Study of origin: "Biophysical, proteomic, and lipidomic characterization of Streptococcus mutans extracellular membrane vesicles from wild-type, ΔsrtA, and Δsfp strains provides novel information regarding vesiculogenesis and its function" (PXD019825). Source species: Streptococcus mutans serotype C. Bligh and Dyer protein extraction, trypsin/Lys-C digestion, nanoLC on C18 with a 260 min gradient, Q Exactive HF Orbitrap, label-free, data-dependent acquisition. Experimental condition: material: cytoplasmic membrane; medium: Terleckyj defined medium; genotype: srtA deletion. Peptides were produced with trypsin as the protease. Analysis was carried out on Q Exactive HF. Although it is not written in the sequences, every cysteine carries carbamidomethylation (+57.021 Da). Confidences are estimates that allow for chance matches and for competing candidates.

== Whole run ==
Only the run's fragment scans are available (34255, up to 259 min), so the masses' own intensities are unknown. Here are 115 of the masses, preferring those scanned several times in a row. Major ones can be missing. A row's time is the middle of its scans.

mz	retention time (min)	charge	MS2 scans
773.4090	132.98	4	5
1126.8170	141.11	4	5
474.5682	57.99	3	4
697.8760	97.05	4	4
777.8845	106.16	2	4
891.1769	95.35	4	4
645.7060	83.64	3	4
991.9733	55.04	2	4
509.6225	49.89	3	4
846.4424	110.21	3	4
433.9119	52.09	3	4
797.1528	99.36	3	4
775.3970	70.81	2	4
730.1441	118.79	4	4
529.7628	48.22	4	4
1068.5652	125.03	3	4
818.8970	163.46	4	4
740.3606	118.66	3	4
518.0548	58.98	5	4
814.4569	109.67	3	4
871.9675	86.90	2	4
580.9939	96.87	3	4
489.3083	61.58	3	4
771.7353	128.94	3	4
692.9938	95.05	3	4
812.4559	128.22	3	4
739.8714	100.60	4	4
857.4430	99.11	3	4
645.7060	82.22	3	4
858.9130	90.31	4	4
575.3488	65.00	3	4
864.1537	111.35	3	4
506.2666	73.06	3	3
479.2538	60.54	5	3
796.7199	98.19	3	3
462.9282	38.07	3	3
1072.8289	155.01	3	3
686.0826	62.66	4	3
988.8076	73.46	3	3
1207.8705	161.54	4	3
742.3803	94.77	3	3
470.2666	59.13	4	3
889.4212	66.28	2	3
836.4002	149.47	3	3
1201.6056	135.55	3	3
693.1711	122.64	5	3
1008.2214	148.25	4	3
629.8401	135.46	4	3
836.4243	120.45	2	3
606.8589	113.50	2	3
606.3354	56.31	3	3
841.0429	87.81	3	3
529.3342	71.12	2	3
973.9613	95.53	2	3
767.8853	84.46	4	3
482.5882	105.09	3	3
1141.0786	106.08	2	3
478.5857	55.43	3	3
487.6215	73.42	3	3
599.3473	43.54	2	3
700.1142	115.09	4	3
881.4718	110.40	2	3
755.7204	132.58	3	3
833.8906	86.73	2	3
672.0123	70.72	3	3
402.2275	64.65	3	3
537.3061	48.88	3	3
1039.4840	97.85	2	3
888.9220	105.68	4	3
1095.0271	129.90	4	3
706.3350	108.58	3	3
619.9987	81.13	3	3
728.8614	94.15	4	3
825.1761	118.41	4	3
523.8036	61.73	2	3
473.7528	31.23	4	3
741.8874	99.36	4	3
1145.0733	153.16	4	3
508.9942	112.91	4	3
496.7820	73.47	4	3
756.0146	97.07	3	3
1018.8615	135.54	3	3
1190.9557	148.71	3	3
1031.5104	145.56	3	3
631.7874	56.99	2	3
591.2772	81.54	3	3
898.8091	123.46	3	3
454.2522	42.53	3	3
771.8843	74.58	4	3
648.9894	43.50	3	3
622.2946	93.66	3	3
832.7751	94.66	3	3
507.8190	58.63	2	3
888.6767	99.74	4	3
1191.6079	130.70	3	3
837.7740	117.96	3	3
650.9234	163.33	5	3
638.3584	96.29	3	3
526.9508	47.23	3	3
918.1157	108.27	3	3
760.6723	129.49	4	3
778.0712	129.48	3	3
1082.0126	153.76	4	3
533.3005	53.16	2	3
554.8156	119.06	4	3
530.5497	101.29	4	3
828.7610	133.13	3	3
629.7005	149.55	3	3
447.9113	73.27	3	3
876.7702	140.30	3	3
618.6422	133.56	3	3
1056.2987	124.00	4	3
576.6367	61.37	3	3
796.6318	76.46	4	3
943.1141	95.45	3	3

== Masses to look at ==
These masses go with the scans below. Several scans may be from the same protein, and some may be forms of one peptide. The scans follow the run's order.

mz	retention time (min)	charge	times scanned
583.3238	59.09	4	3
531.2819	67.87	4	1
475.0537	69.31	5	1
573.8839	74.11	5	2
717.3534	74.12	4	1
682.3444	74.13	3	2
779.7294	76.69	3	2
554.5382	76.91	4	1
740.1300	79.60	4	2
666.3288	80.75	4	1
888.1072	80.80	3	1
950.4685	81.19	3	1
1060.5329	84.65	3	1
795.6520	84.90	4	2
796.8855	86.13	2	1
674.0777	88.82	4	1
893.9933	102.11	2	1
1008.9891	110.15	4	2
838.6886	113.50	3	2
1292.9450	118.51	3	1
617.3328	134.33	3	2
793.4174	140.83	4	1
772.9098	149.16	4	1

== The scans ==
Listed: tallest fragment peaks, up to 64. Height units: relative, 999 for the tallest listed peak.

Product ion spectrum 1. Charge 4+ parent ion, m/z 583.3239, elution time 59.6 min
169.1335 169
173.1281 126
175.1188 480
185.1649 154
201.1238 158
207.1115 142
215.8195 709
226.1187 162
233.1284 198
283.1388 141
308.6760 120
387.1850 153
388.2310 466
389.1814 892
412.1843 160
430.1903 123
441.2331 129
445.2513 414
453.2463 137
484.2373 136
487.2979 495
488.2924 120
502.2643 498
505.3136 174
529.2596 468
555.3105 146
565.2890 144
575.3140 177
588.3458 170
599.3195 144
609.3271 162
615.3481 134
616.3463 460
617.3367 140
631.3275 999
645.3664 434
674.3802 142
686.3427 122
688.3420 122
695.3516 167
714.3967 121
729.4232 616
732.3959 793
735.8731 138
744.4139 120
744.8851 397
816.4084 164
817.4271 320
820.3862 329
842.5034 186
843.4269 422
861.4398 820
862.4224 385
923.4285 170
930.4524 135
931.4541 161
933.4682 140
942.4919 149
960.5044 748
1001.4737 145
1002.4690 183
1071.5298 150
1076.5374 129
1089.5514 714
Candidate sequences:
- KVPYQLIVGDKEVESGTVNVR (99%)
Source protein: a variant or close relative of Threonine--tRNA ligase (thrS, Q8DT12)
Peak assignments: 173.1281 is int(TV-28), 175.1188 is y1, 201.1238 is int(TV), 308.6760 is b5(2+), 388.2310 is y3, 389.1814 is int(PYQ), 430.1903 is int(GDKE), 487.2979 is y4, 502.2643 is int(PYQL), 588.3458 is y5, 599.3195 is b5-17, 609.3271 is y11(2+), 615.3481 is int(PYQLI), 616.3463 is b5, 645.3664 is y6, 686.3427 is y13-18(2+), 695.3516 is y13(2+), 729.4232 is b6, 732.3959 is y7, 735.8731 is y14-18(2+), 744.8851 is y14(2+), 843.4269 is y8-18, 861.4398 is y8, 942.4919 is y9-18, 960.5044 is y9, 1089.5514 is y10

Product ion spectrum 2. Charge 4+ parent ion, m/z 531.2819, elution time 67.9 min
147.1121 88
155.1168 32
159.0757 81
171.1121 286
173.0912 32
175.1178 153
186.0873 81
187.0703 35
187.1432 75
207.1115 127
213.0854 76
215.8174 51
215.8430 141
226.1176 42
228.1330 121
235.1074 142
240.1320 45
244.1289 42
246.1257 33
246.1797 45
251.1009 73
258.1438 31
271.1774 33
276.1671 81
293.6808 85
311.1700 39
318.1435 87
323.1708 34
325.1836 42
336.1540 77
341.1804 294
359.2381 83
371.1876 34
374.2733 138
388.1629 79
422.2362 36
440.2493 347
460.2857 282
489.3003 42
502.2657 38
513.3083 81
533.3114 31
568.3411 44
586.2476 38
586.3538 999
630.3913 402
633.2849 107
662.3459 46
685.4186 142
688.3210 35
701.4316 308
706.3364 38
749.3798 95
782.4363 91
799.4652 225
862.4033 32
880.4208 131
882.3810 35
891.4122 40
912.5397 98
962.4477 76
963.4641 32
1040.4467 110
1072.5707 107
Candidate sequences:
- GLSAFKVESMCLNVPDKVK (99%)
Source protein: CppA family protein (IGS65_005875, A0AAX1K0A5)
Peak assignments: 147.1121 is y1, 171.1121 is b2, 240.1320 is b3-18, 246.1797 is y2, 258.1438 is b3, 293.6808 is y5(2+), 311.1700 is b4-18, 341.1804 is int(PDK), 374.2733 is y3, 388.1629 is int(CLN), 440.2493 is int(VPDK), 489.3003 is y4, 568.3411 is y5-18, 586.3538 is y5, 685.4186 is y6, 782.4363 is y7-17, 799.4652 is y7, 912.5397 is y8, 1072.5707 is y9

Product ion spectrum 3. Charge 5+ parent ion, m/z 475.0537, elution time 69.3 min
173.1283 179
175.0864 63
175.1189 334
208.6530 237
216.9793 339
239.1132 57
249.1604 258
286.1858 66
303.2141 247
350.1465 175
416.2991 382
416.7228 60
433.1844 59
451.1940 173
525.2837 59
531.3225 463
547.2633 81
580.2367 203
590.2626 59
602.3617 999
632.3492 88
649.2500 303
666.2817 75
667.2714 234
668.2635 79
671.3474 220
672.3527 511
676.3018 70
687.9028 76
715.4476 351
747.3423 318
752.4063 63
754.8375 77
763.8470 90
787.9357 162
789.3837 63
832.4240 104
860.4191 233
Candidate sequences:
- QTHTESIAEFRENILADIKR (90%)
Source protein: Threonine--tRNA ligase (thrS, Q8DT12)
Peak assignments: 175.0864 is b3-18(2+), 175.1189 is y1, 208.6530 is y3(2+), 239.1132 is int(TH), 286.1858 is y2-17, 303.2141 is y2, 350.1465 is b3-17, 416.2991 is y3, 451.1940 is b4-17, 531.3225 is y4, 547.2633 is int(FREN), 580.2367 is b5-17, 602.3617 is y5, 666.2817 is b6-18, 667.2714 is b6-17, 687.9028 is y11(2+), 715.4476 is y6, 763.8470 is b13-17(2+), 787.9357 is y13(2+)

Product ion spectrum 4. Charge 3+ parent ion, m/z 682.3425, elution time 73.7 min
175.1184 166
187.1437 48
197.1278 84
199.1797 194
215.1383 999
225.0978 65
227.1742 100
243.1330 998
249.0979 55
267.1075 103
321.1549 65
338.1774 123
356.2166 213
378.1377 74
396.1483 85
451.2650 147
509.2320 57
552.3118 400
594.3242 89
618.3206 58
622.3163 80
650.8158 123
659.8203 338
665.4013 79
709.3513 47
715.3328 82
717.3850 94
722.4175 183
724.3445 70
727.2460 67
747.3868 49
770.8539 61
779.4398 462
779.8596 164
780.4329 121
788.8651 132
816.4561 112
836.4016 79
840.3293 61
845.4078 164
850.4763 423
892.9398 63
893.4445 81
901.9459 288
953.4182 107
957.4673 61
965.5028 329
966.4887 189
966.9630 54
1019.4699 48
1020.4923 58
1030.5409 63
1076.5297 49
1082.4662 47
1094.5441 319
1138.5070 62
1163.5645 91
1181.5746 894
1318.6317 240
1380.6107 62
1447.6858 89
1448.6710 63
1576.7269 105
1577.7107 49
Candidate sequences:
- LELIEEHSEDAGGLTIYR (99%)
Source protein: Threonine--tRNA ligase (thrS, Q8DT12)
Peak assignments: 175.1184 is y1, 199.1797 is int(LI-28), 215.1383 is a2, 225.0978 is int(HS), 227.1742 is int(LI), 243.1330 is b2, 249.0979 is int(EH-18), 267.1075 is int(EH), 321.1549 is y2-17, 338.1774 is y2, 356.2166 is b3, 378.1377 is int(EEH-18), 396.1483 is int(EEH), 451.2650 is y3, 509.2320 is int(IEEH), 552.3118 is y4, 650.8158 is y12-18(2+), 659.8203 is y12(2+), 665.4013 is y5, 715.3328 is y13-18(2+), 722.4175 is y6, 724.3445 is y13(2+), 779.4398 is y7, 779.8596 is y14-18(2+), 788.8651 is y14(2+), 836.4016 is y15-18(2+), 845.4078 is y15(2+), 850.4763 is y8, 892.9398 is y16-18(2+), 893.4445 is y16-18(2+) M+1, 901.9459 is y16(2+), 957.4673 is y17-18(2+), 965.5028 is y9, 1076.5297 is y10-18, 1094.5441 is y10, 1163.5645 is y11-18, 1181.5746 is y11, 1318.6317 is y12, 1447.6858 is y13, 1576.7269 is y14

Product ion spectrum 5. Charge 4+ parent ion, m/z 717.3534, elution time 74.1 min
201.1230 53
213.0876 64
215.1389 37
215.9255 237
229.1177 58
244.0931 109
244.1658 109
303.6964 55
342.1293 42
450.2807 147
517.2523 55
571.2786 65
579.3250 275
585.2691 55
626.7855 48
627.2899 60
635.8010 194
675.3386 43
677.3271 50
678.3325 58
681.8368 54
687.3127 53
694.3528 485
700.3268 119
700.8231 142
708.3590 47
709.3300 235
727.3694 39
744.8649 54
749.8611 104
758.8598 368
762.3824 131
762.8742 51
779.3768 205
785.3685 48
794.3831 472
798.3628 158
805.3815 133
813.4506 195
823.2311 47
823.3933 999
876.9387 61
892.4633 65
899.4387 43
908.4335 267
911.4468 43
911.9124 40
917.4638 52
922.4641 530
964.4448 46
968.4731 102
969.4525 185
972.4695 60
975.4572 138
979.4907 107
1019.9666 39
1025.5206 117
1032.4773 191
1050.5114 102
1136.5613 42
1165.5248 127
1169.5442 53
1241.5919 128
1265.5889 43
Candidate sequences:
- VREM[Oxidation]TLNDGHTFVALDQVEDEFKR via the M+1 peak (99%)
Source protein: Threonine--tRNA ligase (thrS, Q8DT12)
Peak assignments: 201.1230 is int(LD-28), 215.1389 is int(TL), 229.1177 is int(LD), 244.0931 is int(DQ), 450.2807 is y3, 517.2523 is y8-17(2+), 579.3250 is y4, 585.2691 is b10(2+), 626.7855 is b11-18(2+), 627.2899 is b11-17(2+), 635.8010 is b11(2+), 675.3386 is y11(2+), 677.3271 is y5-17, 678.3325 is y5-17 M+1, 694.3528 is y5, 700.3268 is b12-18(2+), 700.8231 is b12-17(2+), 709.3300 is b12(2+), 749.8611 is b13-18(2+), 758.8598 is b13(2+), 785.3685 is b14-18(2+), 794.3831 is b14(2+), 805.3815 is y6-18, 823.3933 is y6, 899.4387 is b16-18(2+), 908.4335 is b16(2+), 917.4638 is y15(2+), 922.4641 is y7, 968.4731 is b9-64, 972.4695 is b17(2+), 975.4572 is b8, 1032.4773 is b9, 1050.5114 is y8, 1169.5442 is b10

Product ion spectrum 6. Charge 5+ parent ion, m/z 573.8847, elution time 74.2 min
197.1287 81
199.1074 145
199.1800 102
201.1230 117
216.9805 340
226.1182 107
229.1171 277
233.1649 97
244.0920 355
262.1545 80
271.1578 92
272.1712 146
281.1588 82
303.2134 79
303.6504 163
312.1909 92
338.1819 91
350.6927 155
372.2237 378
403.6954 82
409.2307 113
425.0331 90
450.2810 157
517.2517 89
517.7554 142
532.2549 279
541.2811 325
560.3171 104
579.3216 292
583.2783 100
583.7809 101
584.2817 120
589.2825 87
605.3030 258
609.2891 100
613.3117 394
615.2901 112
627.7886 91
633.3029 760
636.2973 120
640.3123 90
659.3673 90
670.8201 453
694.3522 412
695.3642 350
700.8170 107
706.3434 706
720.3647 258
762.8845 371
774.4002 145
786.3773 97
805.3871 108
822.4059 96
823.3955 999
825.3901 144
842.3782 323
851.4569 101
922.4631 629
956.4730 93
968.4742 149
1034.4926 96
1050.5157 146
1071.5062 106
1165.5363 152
Candidate sequences:
- VREM[Oxidation]TLNDGHTFVALDQVEDEFKR (90%)
Source protein: Threonine--tRNA ligase (thrS, Q8DT12)
Peak assignments: 281.1588 is y4-18(2+), 303.2134 is y2, 450.2810 is y3, 517.2517 is y8-17(2+), 532.2549 is b4, 579.3216 is y4, 583.2783 is y9(2+), 583.7809 is y9(2+) M+1, 584.2817 is y9(2+) M+2, 605.3030 is a5, 615.2901 is b5-18, 633.3029 is b5, 694.3522 is y5, 700.8170 is b12-17(2+), 805.3871 is y6-18, 823.3955 is y6, 922.4631 is y7, 968.4742 is b9-64, 1050.5157 is y8

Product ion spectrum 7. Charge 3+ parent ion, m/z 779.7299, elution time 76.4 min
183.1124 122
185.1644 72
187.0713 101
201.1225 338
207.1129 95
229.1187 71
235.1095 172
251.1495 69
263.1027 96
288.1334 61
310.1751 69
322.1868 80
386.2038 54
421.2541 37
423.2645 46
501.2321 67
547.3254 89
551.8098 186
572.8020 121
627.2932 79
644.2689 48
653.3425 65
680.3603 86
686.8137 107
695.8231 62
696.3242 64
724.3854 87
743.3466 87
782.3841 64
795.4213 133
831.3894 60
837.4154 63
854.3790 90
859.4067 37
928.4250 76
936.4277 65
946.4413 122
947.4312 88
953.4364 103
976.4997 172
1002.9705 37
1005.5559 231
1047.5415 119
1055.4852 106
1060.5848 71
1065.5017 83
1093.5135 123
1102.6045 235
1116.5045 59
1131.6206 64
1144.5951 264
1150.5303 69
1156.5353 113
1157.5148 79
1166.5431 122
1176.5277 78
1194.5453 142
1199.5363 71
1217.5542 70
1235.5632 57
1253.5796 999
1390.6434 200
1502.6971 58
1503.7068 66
Candidate sequences:
- EVASGYQHVYTPPIASVDLYK (90%)
Source protein: Threonine--tRNA ligase (thrS, Q8DT12)
Peak assignments: 201.1225 is a2, 229.1187 is b2, 310.1751 is y2, 551.8098 is y10(2+), 724.3854 is y6, 795.4213 is y7, 854.3790 is b8-18, 953.4364 is b9-18, 1005.5559 is y9, 1102.6045 is y10, 1116.5045 is b10-18, 1217.5542 is b11-18, 1235.5632 is b11

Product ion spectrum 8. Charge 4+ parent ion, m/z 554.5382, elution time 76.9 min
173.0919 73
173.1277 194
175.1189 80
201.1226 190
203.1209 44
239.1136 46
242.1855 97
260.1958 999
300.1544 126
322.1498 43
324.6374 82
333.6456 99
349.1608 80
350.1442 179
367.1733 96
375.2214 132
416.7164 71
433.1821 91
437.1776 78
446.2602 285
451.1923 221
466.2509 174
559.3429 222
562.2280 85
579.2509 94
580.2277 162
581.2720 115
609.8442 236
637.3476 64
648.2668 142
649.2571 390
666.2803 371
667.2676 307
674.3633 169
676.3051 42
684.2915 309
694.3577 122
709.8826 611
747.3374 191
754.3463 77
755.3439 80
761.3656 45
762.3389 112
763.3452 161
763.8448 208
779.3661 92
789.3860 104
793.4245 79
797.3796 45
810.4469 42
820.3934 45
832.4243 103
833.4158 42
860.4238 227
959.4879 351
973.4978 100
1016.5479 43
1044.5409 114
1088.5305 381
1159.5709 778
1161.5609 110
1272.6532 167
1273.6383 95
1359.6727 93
Compared with scan 3, the neutral mass is about 156.11 Da lighter. Moved by the same mass, divided by the ion's charge: scan 3's y3 to 260.1958 (y2 here), y4 to 375.2214 (y3 here), y5 to 446.2602 (y4 here), y6 to 559.3429 (y5 here), y11(2+) to 609.8442 (y10(2+) here).
Candidate sequences:
- QTHTESIAEFRENILADIK (99%)
Source protein: Threonine--tRNA ligase (thrS, Q8DT12)
Peak assignments: 173.1277 is int(SI-28), 201.1226 is int(SI), 239.1136 is int(TH), 242.1855 is y2-18, 260.1958 is y2, 300.1544 is int(LAD), 333.6456 is b6-18(2+), 349.1608 is b3-18, 350.1442 is b3-17, 367.1733 is b3, 375.2214 is y3, 446.2602 is y4, 451.1923 is b4-17, 559.3429 is y5, 579.2509 is b5-18, 580.2277 is b5-17, 609.8442 is y10(2+), 666.2803 is b6-18, 667.2676 is b6-17, 674.3633 is y11(2+), 684.2915 is b6, 709.8826 is y12(2+), 763.3452 is b13-18(2+), 763.8448 is b13-17(2+), 779.3661 is b7-18, 797.3796 is b7, 820.3934 is b14-17(2+)

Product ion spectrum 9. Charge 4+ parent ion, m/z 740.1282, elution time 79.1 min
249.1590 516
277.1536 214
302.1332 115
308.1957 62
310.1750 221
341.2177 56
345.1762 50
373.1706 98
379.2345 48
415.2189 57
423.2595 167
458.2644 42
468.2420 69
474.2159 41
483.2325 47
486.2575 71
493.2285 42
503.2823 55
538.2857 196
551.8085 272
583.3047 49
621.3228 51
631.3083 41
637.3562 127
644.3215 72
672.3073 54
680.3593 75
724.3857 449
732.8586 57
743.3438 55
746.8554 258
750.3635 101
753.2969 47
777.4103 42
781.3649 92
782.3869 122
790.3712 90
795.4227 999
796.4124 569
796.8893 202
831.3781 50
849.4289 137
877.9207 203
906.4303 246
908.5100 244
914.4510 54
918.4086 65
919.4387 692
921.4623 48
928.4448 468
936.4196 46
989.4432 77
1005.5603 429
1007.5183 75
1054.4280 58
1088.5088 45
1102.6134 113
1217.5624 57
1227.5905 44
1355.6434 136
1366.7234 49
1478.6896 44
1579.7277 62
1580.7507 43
Compared with scan 7, this peptide measures about 620.32 Da heavier. Shared peaks include scan 7's y2, y6, y7, y9, y10 and y10(2+). Moved by the same mass: scan 7's b2 to 849.4289 (b7 here).
Candidate sequences:
- YITDKEVASGYQHVYTPPIASVDLYK (99%)
Source protein: Threonine--tRNA ligase (thrS, Q8DT12)
Peak assignments: 249.1590 is a2, 277.1536 is b2, 302.1332 is int(SVD), 308.1957 is int(PPI), 310.1750 is y2, 345.1762 is int(TDK), 373.1706 is int(DKE), 379.2345 is int(PPIA), 415.2189 is int(SVDL), 423.2595 is y3, 474.2159 is int(TDKE), 493.2285 is b4, 503.2823 is y9(2+), 538.2857 is y4, 551.8085 is y10(2+), 583.3047 is int(PIASVD), 621.3228 is b5, 637.3562 is y5, 724.3857 is y6, 746.8554 is b13(2+), 750.3635 is b6, 777.4103 is y7-18, 795.4227 is y7, 849.4289 is b7, 877.9207 is b15(2+), 908.5100 is y8, 919.4387 is b16-18(2+), 928.4448 is b16(2+), 1005.5603 is y9, 1102.6134 is y10, 1227.5905 is b11, 1355.6434 is b12, 1366.7234 is y12

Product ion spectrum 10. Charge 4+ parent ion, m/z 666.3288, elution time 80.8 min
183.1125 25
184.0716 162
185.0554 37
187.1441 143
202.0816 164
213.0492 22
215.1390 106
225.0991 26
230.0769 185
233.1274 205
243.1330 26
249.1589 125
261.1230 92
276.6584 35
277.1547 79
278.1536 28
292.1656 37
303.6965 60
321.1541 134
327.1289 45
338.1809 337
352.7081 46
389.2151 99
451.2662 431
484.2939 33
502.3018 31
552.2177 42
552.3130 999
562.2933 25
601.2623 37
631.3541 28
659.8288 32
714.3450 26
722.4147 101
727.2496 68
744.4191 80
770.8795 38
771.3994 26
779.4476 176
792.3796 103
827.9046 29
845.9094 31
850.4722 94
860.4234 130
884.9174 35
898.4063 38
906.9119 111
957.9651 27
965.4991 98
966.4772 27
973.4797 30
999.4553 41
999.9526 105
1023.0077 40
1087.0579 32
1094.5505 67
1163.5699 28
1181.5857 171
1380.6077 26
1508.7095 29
Relative to scan 4, the neutral mass is about 617.28 Da heavier. Shared peaks include scan 4's y4, y6, y7, y8, y9, y10, y11 and y12(2+). Shifted by that mass: that scan's b2 to 860.4234 (b7 here), b3 to 973.4797 (b8 here).
Candidate sequences:
- NDPYKLELIEEHSEDAGGLTIYR (99%)
Source protein: Threonine--tRNA ligase (thrS, Q8DT12)
Peak assignments: 187.1441 is int(LT-28), 202.0816 is a2, 213.0492 is b2-17, 215.1390 is int(LT), 225.0991 is int(HS), 230.0769 is b2, 233.1274 is int(PY-28), 243.1330 is int(LE), 249.1589 is int(IY-28), 261.1230 is int(PY), 276.6584 is y4(2+), 277.1547 is int(IY), 292.1656 is int(YK), 321.1541 is y2-17, 327.1289 is b3, 338.1809 is y2, 352.7081 is y6-18(2+), 389.2151 is int(PYK), 451.2662 is y3, 502.3018 is int(PYKL), 552.3130 is y4, 601.2623 is b5-17, 659.8288 is y12(2+), 714.3450 is b6-17, 722.4147 is y6, 779.4476 is y7, 850.4722 is y8, 860.4234 is b7, 898.4063 is b15-17(2+), 906.9119 is b15(2+), 957.9651 is y17-17(2+), 965.4991 is y9, 966.4772 is y17(2+), 973.4797 is b8, 999.4553 is b18(2+), 1023.0077 is y18(2+), 1087.0579 is y19(2+), 1094.5505 is y10, 1163.5699 is y11-18, 1181.5857 is y11

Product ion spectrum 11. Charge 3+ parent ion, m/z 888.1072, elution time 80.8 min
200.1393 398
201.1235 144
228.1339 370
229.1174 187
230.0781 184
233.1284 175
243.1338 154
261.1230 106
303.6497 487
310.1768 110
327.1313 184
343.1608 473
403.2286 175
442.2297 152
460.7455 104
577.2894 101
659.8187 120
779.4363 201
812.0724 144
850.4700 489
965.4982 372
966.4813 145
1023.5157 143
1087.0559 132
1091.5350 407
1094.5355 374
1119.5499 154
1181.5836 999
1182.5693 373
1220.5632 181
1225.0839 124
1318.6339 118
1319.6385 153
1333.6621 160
The same neutral mass as scan 10, at another charge and at about the same time. The peaks in common include that scan's y7, y8, y9, y10, y11, y12(2+), y17(2+) and y19(2+).
Candidate sequences:
- NDPYKLELIEEHSEDAGGLTIYR (90%)
Source protein: Threonine--tRNA ligase (thrS, Q8DT12)
Peak assignments: 228.1339 is int(GGL), 230.0781 is b2, 233.1284 is int(PY-28), 243.1338 is int(LE), 261.1230 is int(PY), 327.1313 is b3, 659.8187 is y12(2+), 779.4363 is y7, 850.4700 is y8, 965.4982 is y9, 966.4813 is y17(2+), 1087.0559 is y19(2+), 1094.5355 is y10, 1181.5836 is y11, 1318.6339 is y12, 1319.6385 is y12 M+1

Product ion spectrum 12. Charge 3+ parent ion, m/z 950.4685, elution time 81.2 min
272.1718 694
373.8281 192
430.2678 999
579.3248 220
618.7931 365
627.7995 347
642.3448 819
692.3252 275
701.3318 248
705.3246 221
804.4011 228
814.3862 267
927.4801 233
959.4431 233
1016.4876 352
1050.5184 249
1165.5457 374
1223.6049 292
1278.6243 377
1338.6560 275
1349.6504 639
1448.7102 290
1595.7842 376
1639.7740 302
Candidate sequences:
- VREMTLNDGHTFVALDQVEDEFKR (90%)
Source protein: Threonine--tRNA ligase (thrS, Q8DT12)
Peak assignments: 579.3248 is y4, 618.7931 is b11-18(2+), 627.7995 is b11(2+), 692.3252 is b12-18(2+), 701.3318 is b12(2+), 959.4431 is b8, 1016.4876 is b9, 1050.5184 is y8, 1165.5457 is y9, 1278.6243 is y10, 1349.6504 is y11, 1448.7102 is y12, 1595.7842 is y13

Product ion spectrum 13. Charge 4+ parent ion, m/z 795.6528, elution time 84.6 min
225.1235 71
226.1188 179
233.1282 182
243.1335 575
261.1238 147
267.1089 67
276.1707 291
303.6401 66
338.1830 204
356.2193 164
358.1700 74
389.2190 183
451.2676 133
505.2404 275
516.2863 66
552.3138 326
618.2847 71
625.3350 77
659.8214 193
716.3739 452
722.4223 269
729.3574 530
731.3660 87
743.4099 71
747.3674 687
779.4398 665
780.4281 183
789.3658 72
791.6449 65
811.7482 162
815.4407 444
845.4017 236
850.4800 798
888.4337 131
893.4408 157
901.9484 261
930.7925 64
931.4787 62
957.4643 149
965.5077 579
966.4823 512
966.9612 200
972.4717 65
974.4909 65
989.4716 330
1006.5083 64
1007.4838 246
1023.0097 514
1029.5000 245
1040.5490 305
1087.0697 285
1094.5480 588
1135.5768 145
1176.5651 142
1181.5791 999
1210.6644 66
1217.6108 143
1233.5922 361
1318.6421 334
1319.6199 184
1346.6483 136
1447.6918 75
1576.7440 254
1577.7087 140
Relative to scan 11, this peptide measures about 517.28 Da heavier. Shared peaks include that scan's y8, y9, y10, y11, y12, y12(2+), y17(2+) and y19(2+). Shifted by that mass: scan 11's b2 to 747.3674 (b6 here).
Candidate sequences:
- EIFKNDPYKLELIEEHSEDAGGLTIYR (99%)
Source protein: Threonine--tRNA ligase (thrS, Q8DT12)
Peak assignments: 225.1235 is b2-18, 233.1282 is int(PY-28), 243.1335 is b2, 261.1238 is int(PY), 267.1089 is int(EH), 276.1707 is int(FK), 338.1830 is y2, 356.2193 is int(LEL), 358.1700 is int(KND), 389.2190 is int(PYK), 451.2676 is y3, 505.2404 is int(FKND), 552.3138 is y4, 659.8214 is y12(2+), 722.4223 is y6, 729.3574 is b6-18, 747.3674 is b6, 779.4398 is y7, 811.7482 is y21(3+), 845.4017 is y15(2+), 850.4800 is y8, 893.4408 is y16-17(2+), 901.9484 is y16(2+), 930.7925 is y24(3+), 931.4787 is b15(2+), 957.4643 is y17-18(2+), 965.5077 is y9, 966.4823 is y17(2+), 989.4716 is b8-18, 1007.4838 is b8, 1023.0097 is y18(2+), 1087.0697 is y19(2+), 1094.5480 is y10, 1135.5768 is b9, 1181.5791 is y11, 1318.6421 is y12, 1447.6918 is y13, 1576.7440 is y14

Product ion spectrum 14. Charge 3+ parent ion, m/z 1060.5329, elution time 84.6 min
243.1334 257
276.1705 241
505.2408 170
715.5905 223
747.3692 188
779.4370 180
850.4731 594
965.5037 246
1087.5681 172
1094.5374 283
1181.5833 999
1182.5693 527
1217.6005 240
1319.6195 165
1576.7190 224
The same neutral mass as scan 13, at another charge and at about the same time. The peaks in common include that scan's b2, b6, y7, y8, y9, y10, y11 and y14.
Candidate sequences:
- EIFKNDPYKLELIEEHSEDAGGLTIYR (90%)
Source protein: Threonine--tRNA ligase (thrS, Q8DT12)
Peak assignments: 243.1334 is b2, 276.1705 is int(FK), 505.2408 is int(FKND), 747.3692 is b6, 779.4370 is y7, 850.4731 is y8, 965.5037 is y9, 1094.5374 is y10, 1181.5833 is y11, 1576.7190 is y14

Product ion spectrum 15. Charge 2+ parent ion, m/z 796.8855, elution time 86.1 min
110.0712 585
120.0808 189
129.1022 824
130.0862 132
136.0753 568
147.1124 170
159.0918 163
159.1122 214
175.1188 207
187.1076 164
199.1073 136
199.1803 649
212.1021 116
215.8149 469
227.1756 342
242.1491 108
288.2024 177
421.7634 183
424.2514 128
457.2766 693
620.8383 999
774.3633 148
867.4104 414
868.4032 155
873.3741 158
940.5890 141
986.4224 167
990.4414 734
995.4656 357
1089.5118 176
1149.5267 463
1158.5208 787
Candidate sequences: no confident match

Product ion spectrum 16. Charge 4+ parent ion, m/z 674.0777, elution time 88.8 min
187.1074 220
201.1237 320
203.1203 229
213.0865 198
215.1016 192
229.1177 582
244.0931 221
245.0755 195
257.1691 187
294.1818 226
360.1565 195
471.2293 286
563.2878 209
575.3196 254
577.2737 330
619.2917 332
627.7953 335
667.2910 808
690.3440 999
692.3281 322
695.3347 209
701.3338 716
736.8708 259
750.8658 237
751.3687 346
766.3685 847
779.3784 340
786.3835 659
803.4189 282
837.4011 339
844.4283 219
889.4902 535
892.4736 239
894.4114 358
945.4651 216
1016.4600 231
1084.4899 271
Against scan 12, this peptide measures about 156.10 Da lighter. Recurring here: that scan's b11(2+) and b12(2+). Shifted by that mass: scan 12's y8 to 894.4114 (y7 here).
Candidate sequences:
- VREMTLNDGHTFVALDQVEDEFK (90%)
Source protein: Threonine--tRNA ligase (thrS, Q8DT12)
Peak assignments: 201.1237 is int(LD-28), 229.1177 is int(LD), 244.0931 is int(DQ), 245.0755 is int(ED), 294.1818 is y2, 471.2293 is b8-18(2+), 577.2737 is b10(2+), 619.2917 is b11-17(2+), 627.7953 is b11(2+), 667.2910 is y5, 692.3281 is b12-18(2+), 701.3338 is b12(2+), 750.8658 is b13(2+), 751.3687 is b13(2+) M+1, 766.3685 is y6, 786.3835 is b14(2+), 844.4283 is b7, 894.4114 is y7

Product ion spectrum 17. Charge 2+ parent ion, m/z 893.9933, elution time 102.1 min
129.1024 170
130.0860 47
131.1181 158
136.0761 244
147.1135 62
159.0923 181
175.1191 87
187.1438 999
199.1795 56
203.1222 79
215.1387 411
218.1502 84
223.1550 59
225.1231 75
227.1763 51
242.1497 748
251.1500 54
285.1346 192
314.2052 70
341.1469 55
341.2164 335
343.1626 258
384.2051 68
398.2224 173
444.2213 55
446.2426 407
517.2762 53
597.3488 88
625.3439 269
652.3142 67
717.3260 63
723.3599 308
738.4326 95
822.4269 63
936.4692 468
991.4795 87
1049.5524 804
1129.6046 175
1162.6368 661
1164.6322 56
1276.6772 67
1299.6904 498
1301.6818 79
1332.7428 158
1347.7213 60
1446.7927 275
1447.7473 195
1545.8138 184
Candidate sequences:
- IQVFHLLNVAGAYWR (99%)
Source protein: Threonine--tRNA ligase (thrS, Q8DT12)
Peak assignments: 136.0761 is imm Y, 159.0923 is imm W, 175.1191 is y1, 199.1795 is int(LL-28), 223.1550 is int(HL-28), 225.1231 is b2-17, 227.1763 is int(LL), 242.1497 is b2, 251.1500 is int(HL), 285.1346 is int(FH), 341.2164 is b3, 384.2051 is int(VFH), 597.3488 is a5, 625.3439 is b5, 652.3142 is y5, 723.3599 is y6, 738.4326 is b6, 822.4269 is y7, 936.4692 is y8, 1049.5524 is y9, 1162.6368 is y10, 1299.6904 is y11, 1446.7927 is y12, 1545.8138 is y13

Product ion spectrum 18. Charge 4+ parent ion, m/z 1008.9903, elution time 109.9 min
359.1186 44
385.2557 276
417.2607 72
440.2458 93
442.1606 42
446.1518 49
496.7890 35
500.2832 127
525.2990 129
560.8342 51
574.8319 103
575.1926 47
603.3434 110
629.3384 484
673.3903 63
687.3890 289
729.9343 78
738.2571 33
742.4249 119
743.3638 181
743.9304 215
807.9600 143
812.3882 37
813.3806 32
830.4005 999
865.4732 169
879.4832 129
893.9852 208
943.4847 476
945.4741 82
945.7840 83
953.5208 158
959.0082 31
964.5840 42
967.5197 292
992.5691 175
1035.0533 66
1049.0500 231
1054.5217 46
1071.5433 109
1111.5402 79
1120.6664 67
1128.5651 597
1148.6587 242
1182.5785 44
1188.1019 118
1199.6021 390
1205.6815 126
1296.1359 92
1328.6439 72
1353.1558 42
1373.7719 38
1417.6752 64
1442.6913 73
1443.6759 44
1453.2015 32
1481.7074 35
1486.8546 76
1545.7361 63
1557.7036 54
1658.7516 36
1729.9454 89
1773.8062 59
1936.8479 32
Candidate sequences:
- RLFPDIHLGVGPAIQDGFYYDTDNEAGQISNEDLPR (99%)
Source protein: Threonine--tRNA ligase (thrS, Q8DT12)
Peak assignments: 359.1186 is int(DNE), 385.2557 is y3, 417.2607 is b3, 440.2458 is b7(2+), 442.1606 is int(YYD), 446.1518 is int(DTDN), 496.7890 is b8(2+), 500.2832 is y4, 525.2990 is b9(2+), 574.8319 is b10(2+), 603.3434 is b11(2+), 629.3384 is b5, 687.3890 is b13(2+), 742.4249 is b6, 743.3638 is y6, 743.9304 is b14(2+), 807.9600 is b15(2+), 812.3882 is y7-18, 813.3806 is y7-17, 830.4005 is y7, 865.4732 is b16(2+), 879.4832 is b7, 893.9852 is b17(2+), 943.4847 is y8, 959.0082 is b18-17(2+), 967.5197 is b18(2+), 992.5691 is b8, 1049.0500 is b19(2+), 1054.5217 is y9-17, 1071.5433 is y9, 1111.5402 is y10-17, 1120.6664 is a10, 1128.5651 is y10, 1148.6587 is b10, 1182.5785 is y11-17, 1188.1019 is b21(2+), 1199.6021 is y11, 1205.6815 is b11, 1296.1359 is b23(2+), 1328.6439 is y12, 1353.1558 is b24(2+), 1373.7719 is b13, 1417.6752 is b25(2+), 1442.6913 is y13, 1453.2015 is b26(2+), 1481.7074 is b27(2+), 1486.8546 is b14, 1545.7361 is b28(2+), 1557.7036 is y14, 1658.7516 is y15, 1729.9454 is b16, 1936.8479 is y17

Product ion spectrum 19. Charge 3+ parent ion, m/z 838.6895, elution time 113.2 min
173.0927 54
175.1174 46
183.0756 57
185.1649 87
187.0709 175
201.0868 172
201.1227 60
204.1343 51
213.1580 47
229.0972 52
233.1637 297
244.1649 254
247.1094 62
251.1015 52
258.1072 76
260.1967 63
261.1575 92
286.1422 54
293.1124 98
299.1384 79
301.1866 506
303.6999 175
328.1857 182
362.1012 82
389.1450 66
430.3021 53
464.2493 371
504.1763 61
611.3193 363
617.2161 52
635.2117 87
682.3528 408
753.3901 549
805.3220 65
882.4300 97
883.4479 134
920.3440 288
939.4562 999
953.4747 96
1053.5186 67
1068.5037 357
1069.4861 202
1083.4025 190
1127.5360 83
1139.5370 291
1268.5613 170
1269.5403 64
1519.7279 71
Candidate sequences:
- AAMDDMGLDYYEAEGEAAFYGPK (99%)
Source protein: Threonine--tRNA ligase (thrS, Q8DT12)
Peak assignments: 173.0927 is int(EA-28), 183.0756 is int(EA-18), 187.0709 is int(EG), 201.0868 is int(EA), 244.1649 is y2, 258.1072 is int(AEG), 293.1124 is int(YE), 301.1866 is y3, 362.1012 is int(MDD), 389.1450 is b4, 464.2493 is y4, 504.1763 is b5, 611.3193 is y5, 617.2161 is b6-18, 635.2117 is b6, 682.3528 is y6, 753.3901 is y7, 805.3220 is b8, 882.4300 is y8, 920.3440 is b9, 939.4562 is y9, 1068.5037 is y10, 1083.4025 is b10, 1139.5370 is y11, 1268.5613 is y12

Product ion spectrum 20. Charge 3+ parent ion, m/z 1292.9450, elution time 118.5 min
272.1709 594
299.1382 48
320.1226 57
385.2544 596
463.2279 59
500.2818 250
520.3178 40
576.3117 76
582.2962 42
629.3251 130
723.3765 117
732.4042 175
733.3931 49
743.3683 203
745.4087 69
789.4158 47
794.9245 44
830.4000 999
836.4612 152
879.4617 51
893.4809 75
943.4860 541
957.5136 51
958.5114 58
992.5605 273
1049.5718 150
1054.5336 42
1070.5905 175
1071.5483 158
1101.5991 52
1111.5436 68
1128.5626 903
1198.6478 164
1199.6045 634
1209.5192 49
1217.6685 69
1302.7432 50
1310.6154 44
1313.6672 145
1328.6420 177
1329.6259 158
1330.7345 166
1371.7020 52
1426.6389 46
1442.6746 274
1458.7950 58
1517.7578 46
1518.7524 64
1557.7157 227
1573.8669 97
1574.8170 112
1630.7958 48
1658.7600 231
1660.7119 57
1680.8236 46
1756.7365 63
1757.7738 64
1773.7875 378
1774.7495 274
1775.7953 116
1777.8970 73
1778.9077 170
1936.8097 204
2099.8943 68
Relative to scan 18, the neutral mass is about 156.12 Da lighter. Recurring here: scan 18's y8, y9, y10, y11, y12, y13, y14 and y15. Moved by the same mass: that scan's b7 to 723.3765 (b6 here), b8 to 836.4612 (b7 here), b10 to 992.5605 (b9 here), b11 to 1049.5718 (b10 here), b13 to 1217.6685 (b12 here).
Candidate sequences:
- LFPDIHLGVGPAIQDGFYYDTDNEAGQISNEDLPR (99%)
Source protein: Threonine--tRNA ligase (thrS, Q8DT12)
Peak assignments: 272.1709 is y2, 320.1226 is int(DGF), 385.2544 is y3, 463.2279 is int(PDIH), 500.2818 is y4, 576.3117 is int(PDIHL), 629.3251 is y5, 723.3765 is b6, 743.3683 is y6, 830.4000 is y7, 836.4612 is b7, 893.4809 is b8, 943.4860 is y8, 992.5605 is b9, 1049.5718 is b10, 1054.5336 is y9-17, 1071.5483 is y9, 1111.5436 is y10-17, 1128.5626 is y10, 1199.6045 is y11, 1217.6685 is b12, 1310.6154 is y12-18, 1328.6420 is y12, 1330.7345 is b13, 1442.6746 is y13, 1458.7950 is b14, 1557.7157 is y14, 1573.8669 is b15, 1658.7600 is y15, 1756.7365 is y16-17, 1773.7875 is y16, 1777.8970 is b17, 2099.8943 is y18

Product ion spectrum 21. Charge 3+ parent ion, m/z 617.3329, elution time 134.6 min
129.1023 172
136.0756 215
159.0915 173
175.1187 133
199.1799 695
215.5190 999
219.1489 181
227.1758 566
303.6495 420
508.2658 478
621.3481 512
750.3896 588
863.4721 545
Candidate sequences:
- ILVFSDPSQIEIWFR (90%)
Source protein: CppA family protein (IGS65_005875, A0AAX1K0A5)
Peak assignments: 159.0915 is imm W, 175.1187 is y1, 199.1799 is a2, 227.1758 is b2, 508.2658 is y3, 621.3481 is y4, 750.3896 is y5, 863.4721 is y6

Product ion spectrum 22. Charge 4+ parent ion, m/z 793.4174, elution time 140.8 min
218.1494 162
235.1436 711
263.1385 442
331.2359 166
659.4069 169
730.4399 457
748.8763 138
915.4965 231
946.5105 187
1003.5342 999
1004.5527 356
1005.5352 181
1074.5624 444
Candidate sequences:
- VYATYTQEQVDKIVAAMALAGSEASLQLAK via the M+1 peak (90%)
Source protein: Aldehyde-alcohol dehydrogenase (adhE, A0AAX1K2M4)
Peak assignments: 218.1494 is y2, 235.1436 is a2, 263.1385 is b2, 331.2359 is y3, 659.4069 is y6, 730.4399 is y7, 946.5105 is y9, 1003.5342 is y10, 1074.5624 is y11

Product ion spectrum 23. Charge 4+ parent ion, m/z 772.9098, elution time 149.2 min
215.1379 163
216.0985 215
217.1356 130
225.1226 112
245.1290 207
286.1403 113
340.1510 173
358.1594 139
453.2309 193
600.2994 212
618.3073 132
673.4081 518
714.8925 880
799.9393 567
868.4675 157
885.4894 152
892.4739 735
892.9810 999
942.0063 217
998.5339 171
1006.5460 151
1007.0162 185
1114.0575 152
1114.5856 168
Candidate sequences:
- ELDLFMISQEVGQGLPFWLPDGATIRR (90%)
Source protein: Threonine--tRNA ligase (thrS, Q8DT12)
Peak assignments: 215.1379 is a2, 216.0985 is int(SQ), 217.1356 is int(MI-28), 225.1226 is b2-18, 245.1290 is int(MI), 286.1403 is int(EVG), 340.1510 is b3-18, 358.1594 is b3, 453.2309 is b4-18, 600.2994 is b5-18, 618.3073 is b5, 673.4081 is y6, 714.8925 is y12(2+), 799.9393 is y14(2+), 868.4675 is y8-17, 885.4894 is y8, 892.4739 is y16(2+), 892.9810 is y16(2+) M+1, 942.0063 is y17(2+), 1006.5460 is y18(2+)

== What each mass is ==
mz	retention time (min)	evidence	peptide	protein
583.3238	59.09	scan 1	KVPYQLIVGDKEVESGTVNVR	a variant or close relative of thrS
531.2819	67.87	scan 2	GLSAFKVESMCLNVPDKVK	CppA family protein (A0AAX1K0A5)
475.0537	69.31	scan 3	QTHTESIAEFRENILADIKR	thrS
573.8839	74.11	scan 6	VREM[Oxidation]TLNDGHTFVALDQVEDEFKR	thrS
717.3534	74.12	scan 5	VREM[Oxidation]TLNDGHTFVALDQVEDEFKR via the M+1 peak	thrS
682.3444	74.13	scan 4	LELIEEHSEDAGGLTIYR	thrS
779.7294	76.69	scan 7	EVASGYQHVYTPPIASVDLYK	thrS
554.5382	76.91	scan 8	QTHTESIAEFRENILADIK	thrS
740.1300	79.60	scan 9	YITDKEVASGYQHVYTPPIASVDLYK	thrS
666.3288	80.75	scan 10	NDPYKLELIEEHSEDAGGLTIYR	thrS
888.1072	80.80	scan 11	NDPYKLELIEEHSEDAGGLTIYR	thrS
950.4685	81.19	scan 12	VREMTLNDGHTFVALDQVEDEFKR	thrS
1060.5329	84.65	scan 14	EIFKNDPYKLELIEEHSEDAGGLTIYR	thrS
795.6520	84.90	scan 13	EIFKNDPYKLELIEEHSEDAGGLTIYR	thrS
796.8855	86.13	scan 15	not assigned	-
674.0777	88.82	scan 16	VREMTLNDGHTFVALDQVEDEFK	thrS
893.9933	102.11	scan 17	IQVFHLLNVAGAYWR	thrS
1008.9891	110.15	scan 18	RLFPDIHLGVGPAIQDGFYYDTDNEAGQISNEDLPR	thrS
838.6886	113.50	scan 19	AAMDDMGLDYYEAEGEAAFYGPK	thrS
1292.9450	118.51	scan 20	LFPDIHLGVGPAIQDGFYYDTDNEAGQISNEDLPR	thrS
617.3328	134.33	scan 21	ILVFSDPSQIEIWFR	CppA family protein (A0AAX1K0A5)
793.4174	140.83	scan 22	VYATYTQEQVDKIVAAMALAGSEASLQLAK via the M+1 peak	adhE
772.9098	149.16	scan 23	ELDLFMISQEVGQGLPFWLPDGATIRR	thrS

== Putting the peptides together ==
- Scans 1, 3, 4, 5, 6, 7, 8, 9, 10, 11, 12, 13, 14, 16, 17, 18, 19, 20 and 23: 15 peptides of Threonine--tRNA ligase (thrS, Q8DT12) or of its close relatives.
- Scans 2 and 21: 2 peptides of CppA family protein (IGS65_005875, A0AAX1K0A5). These scans cover residues 145-163 and 235-249 of its 252 residues.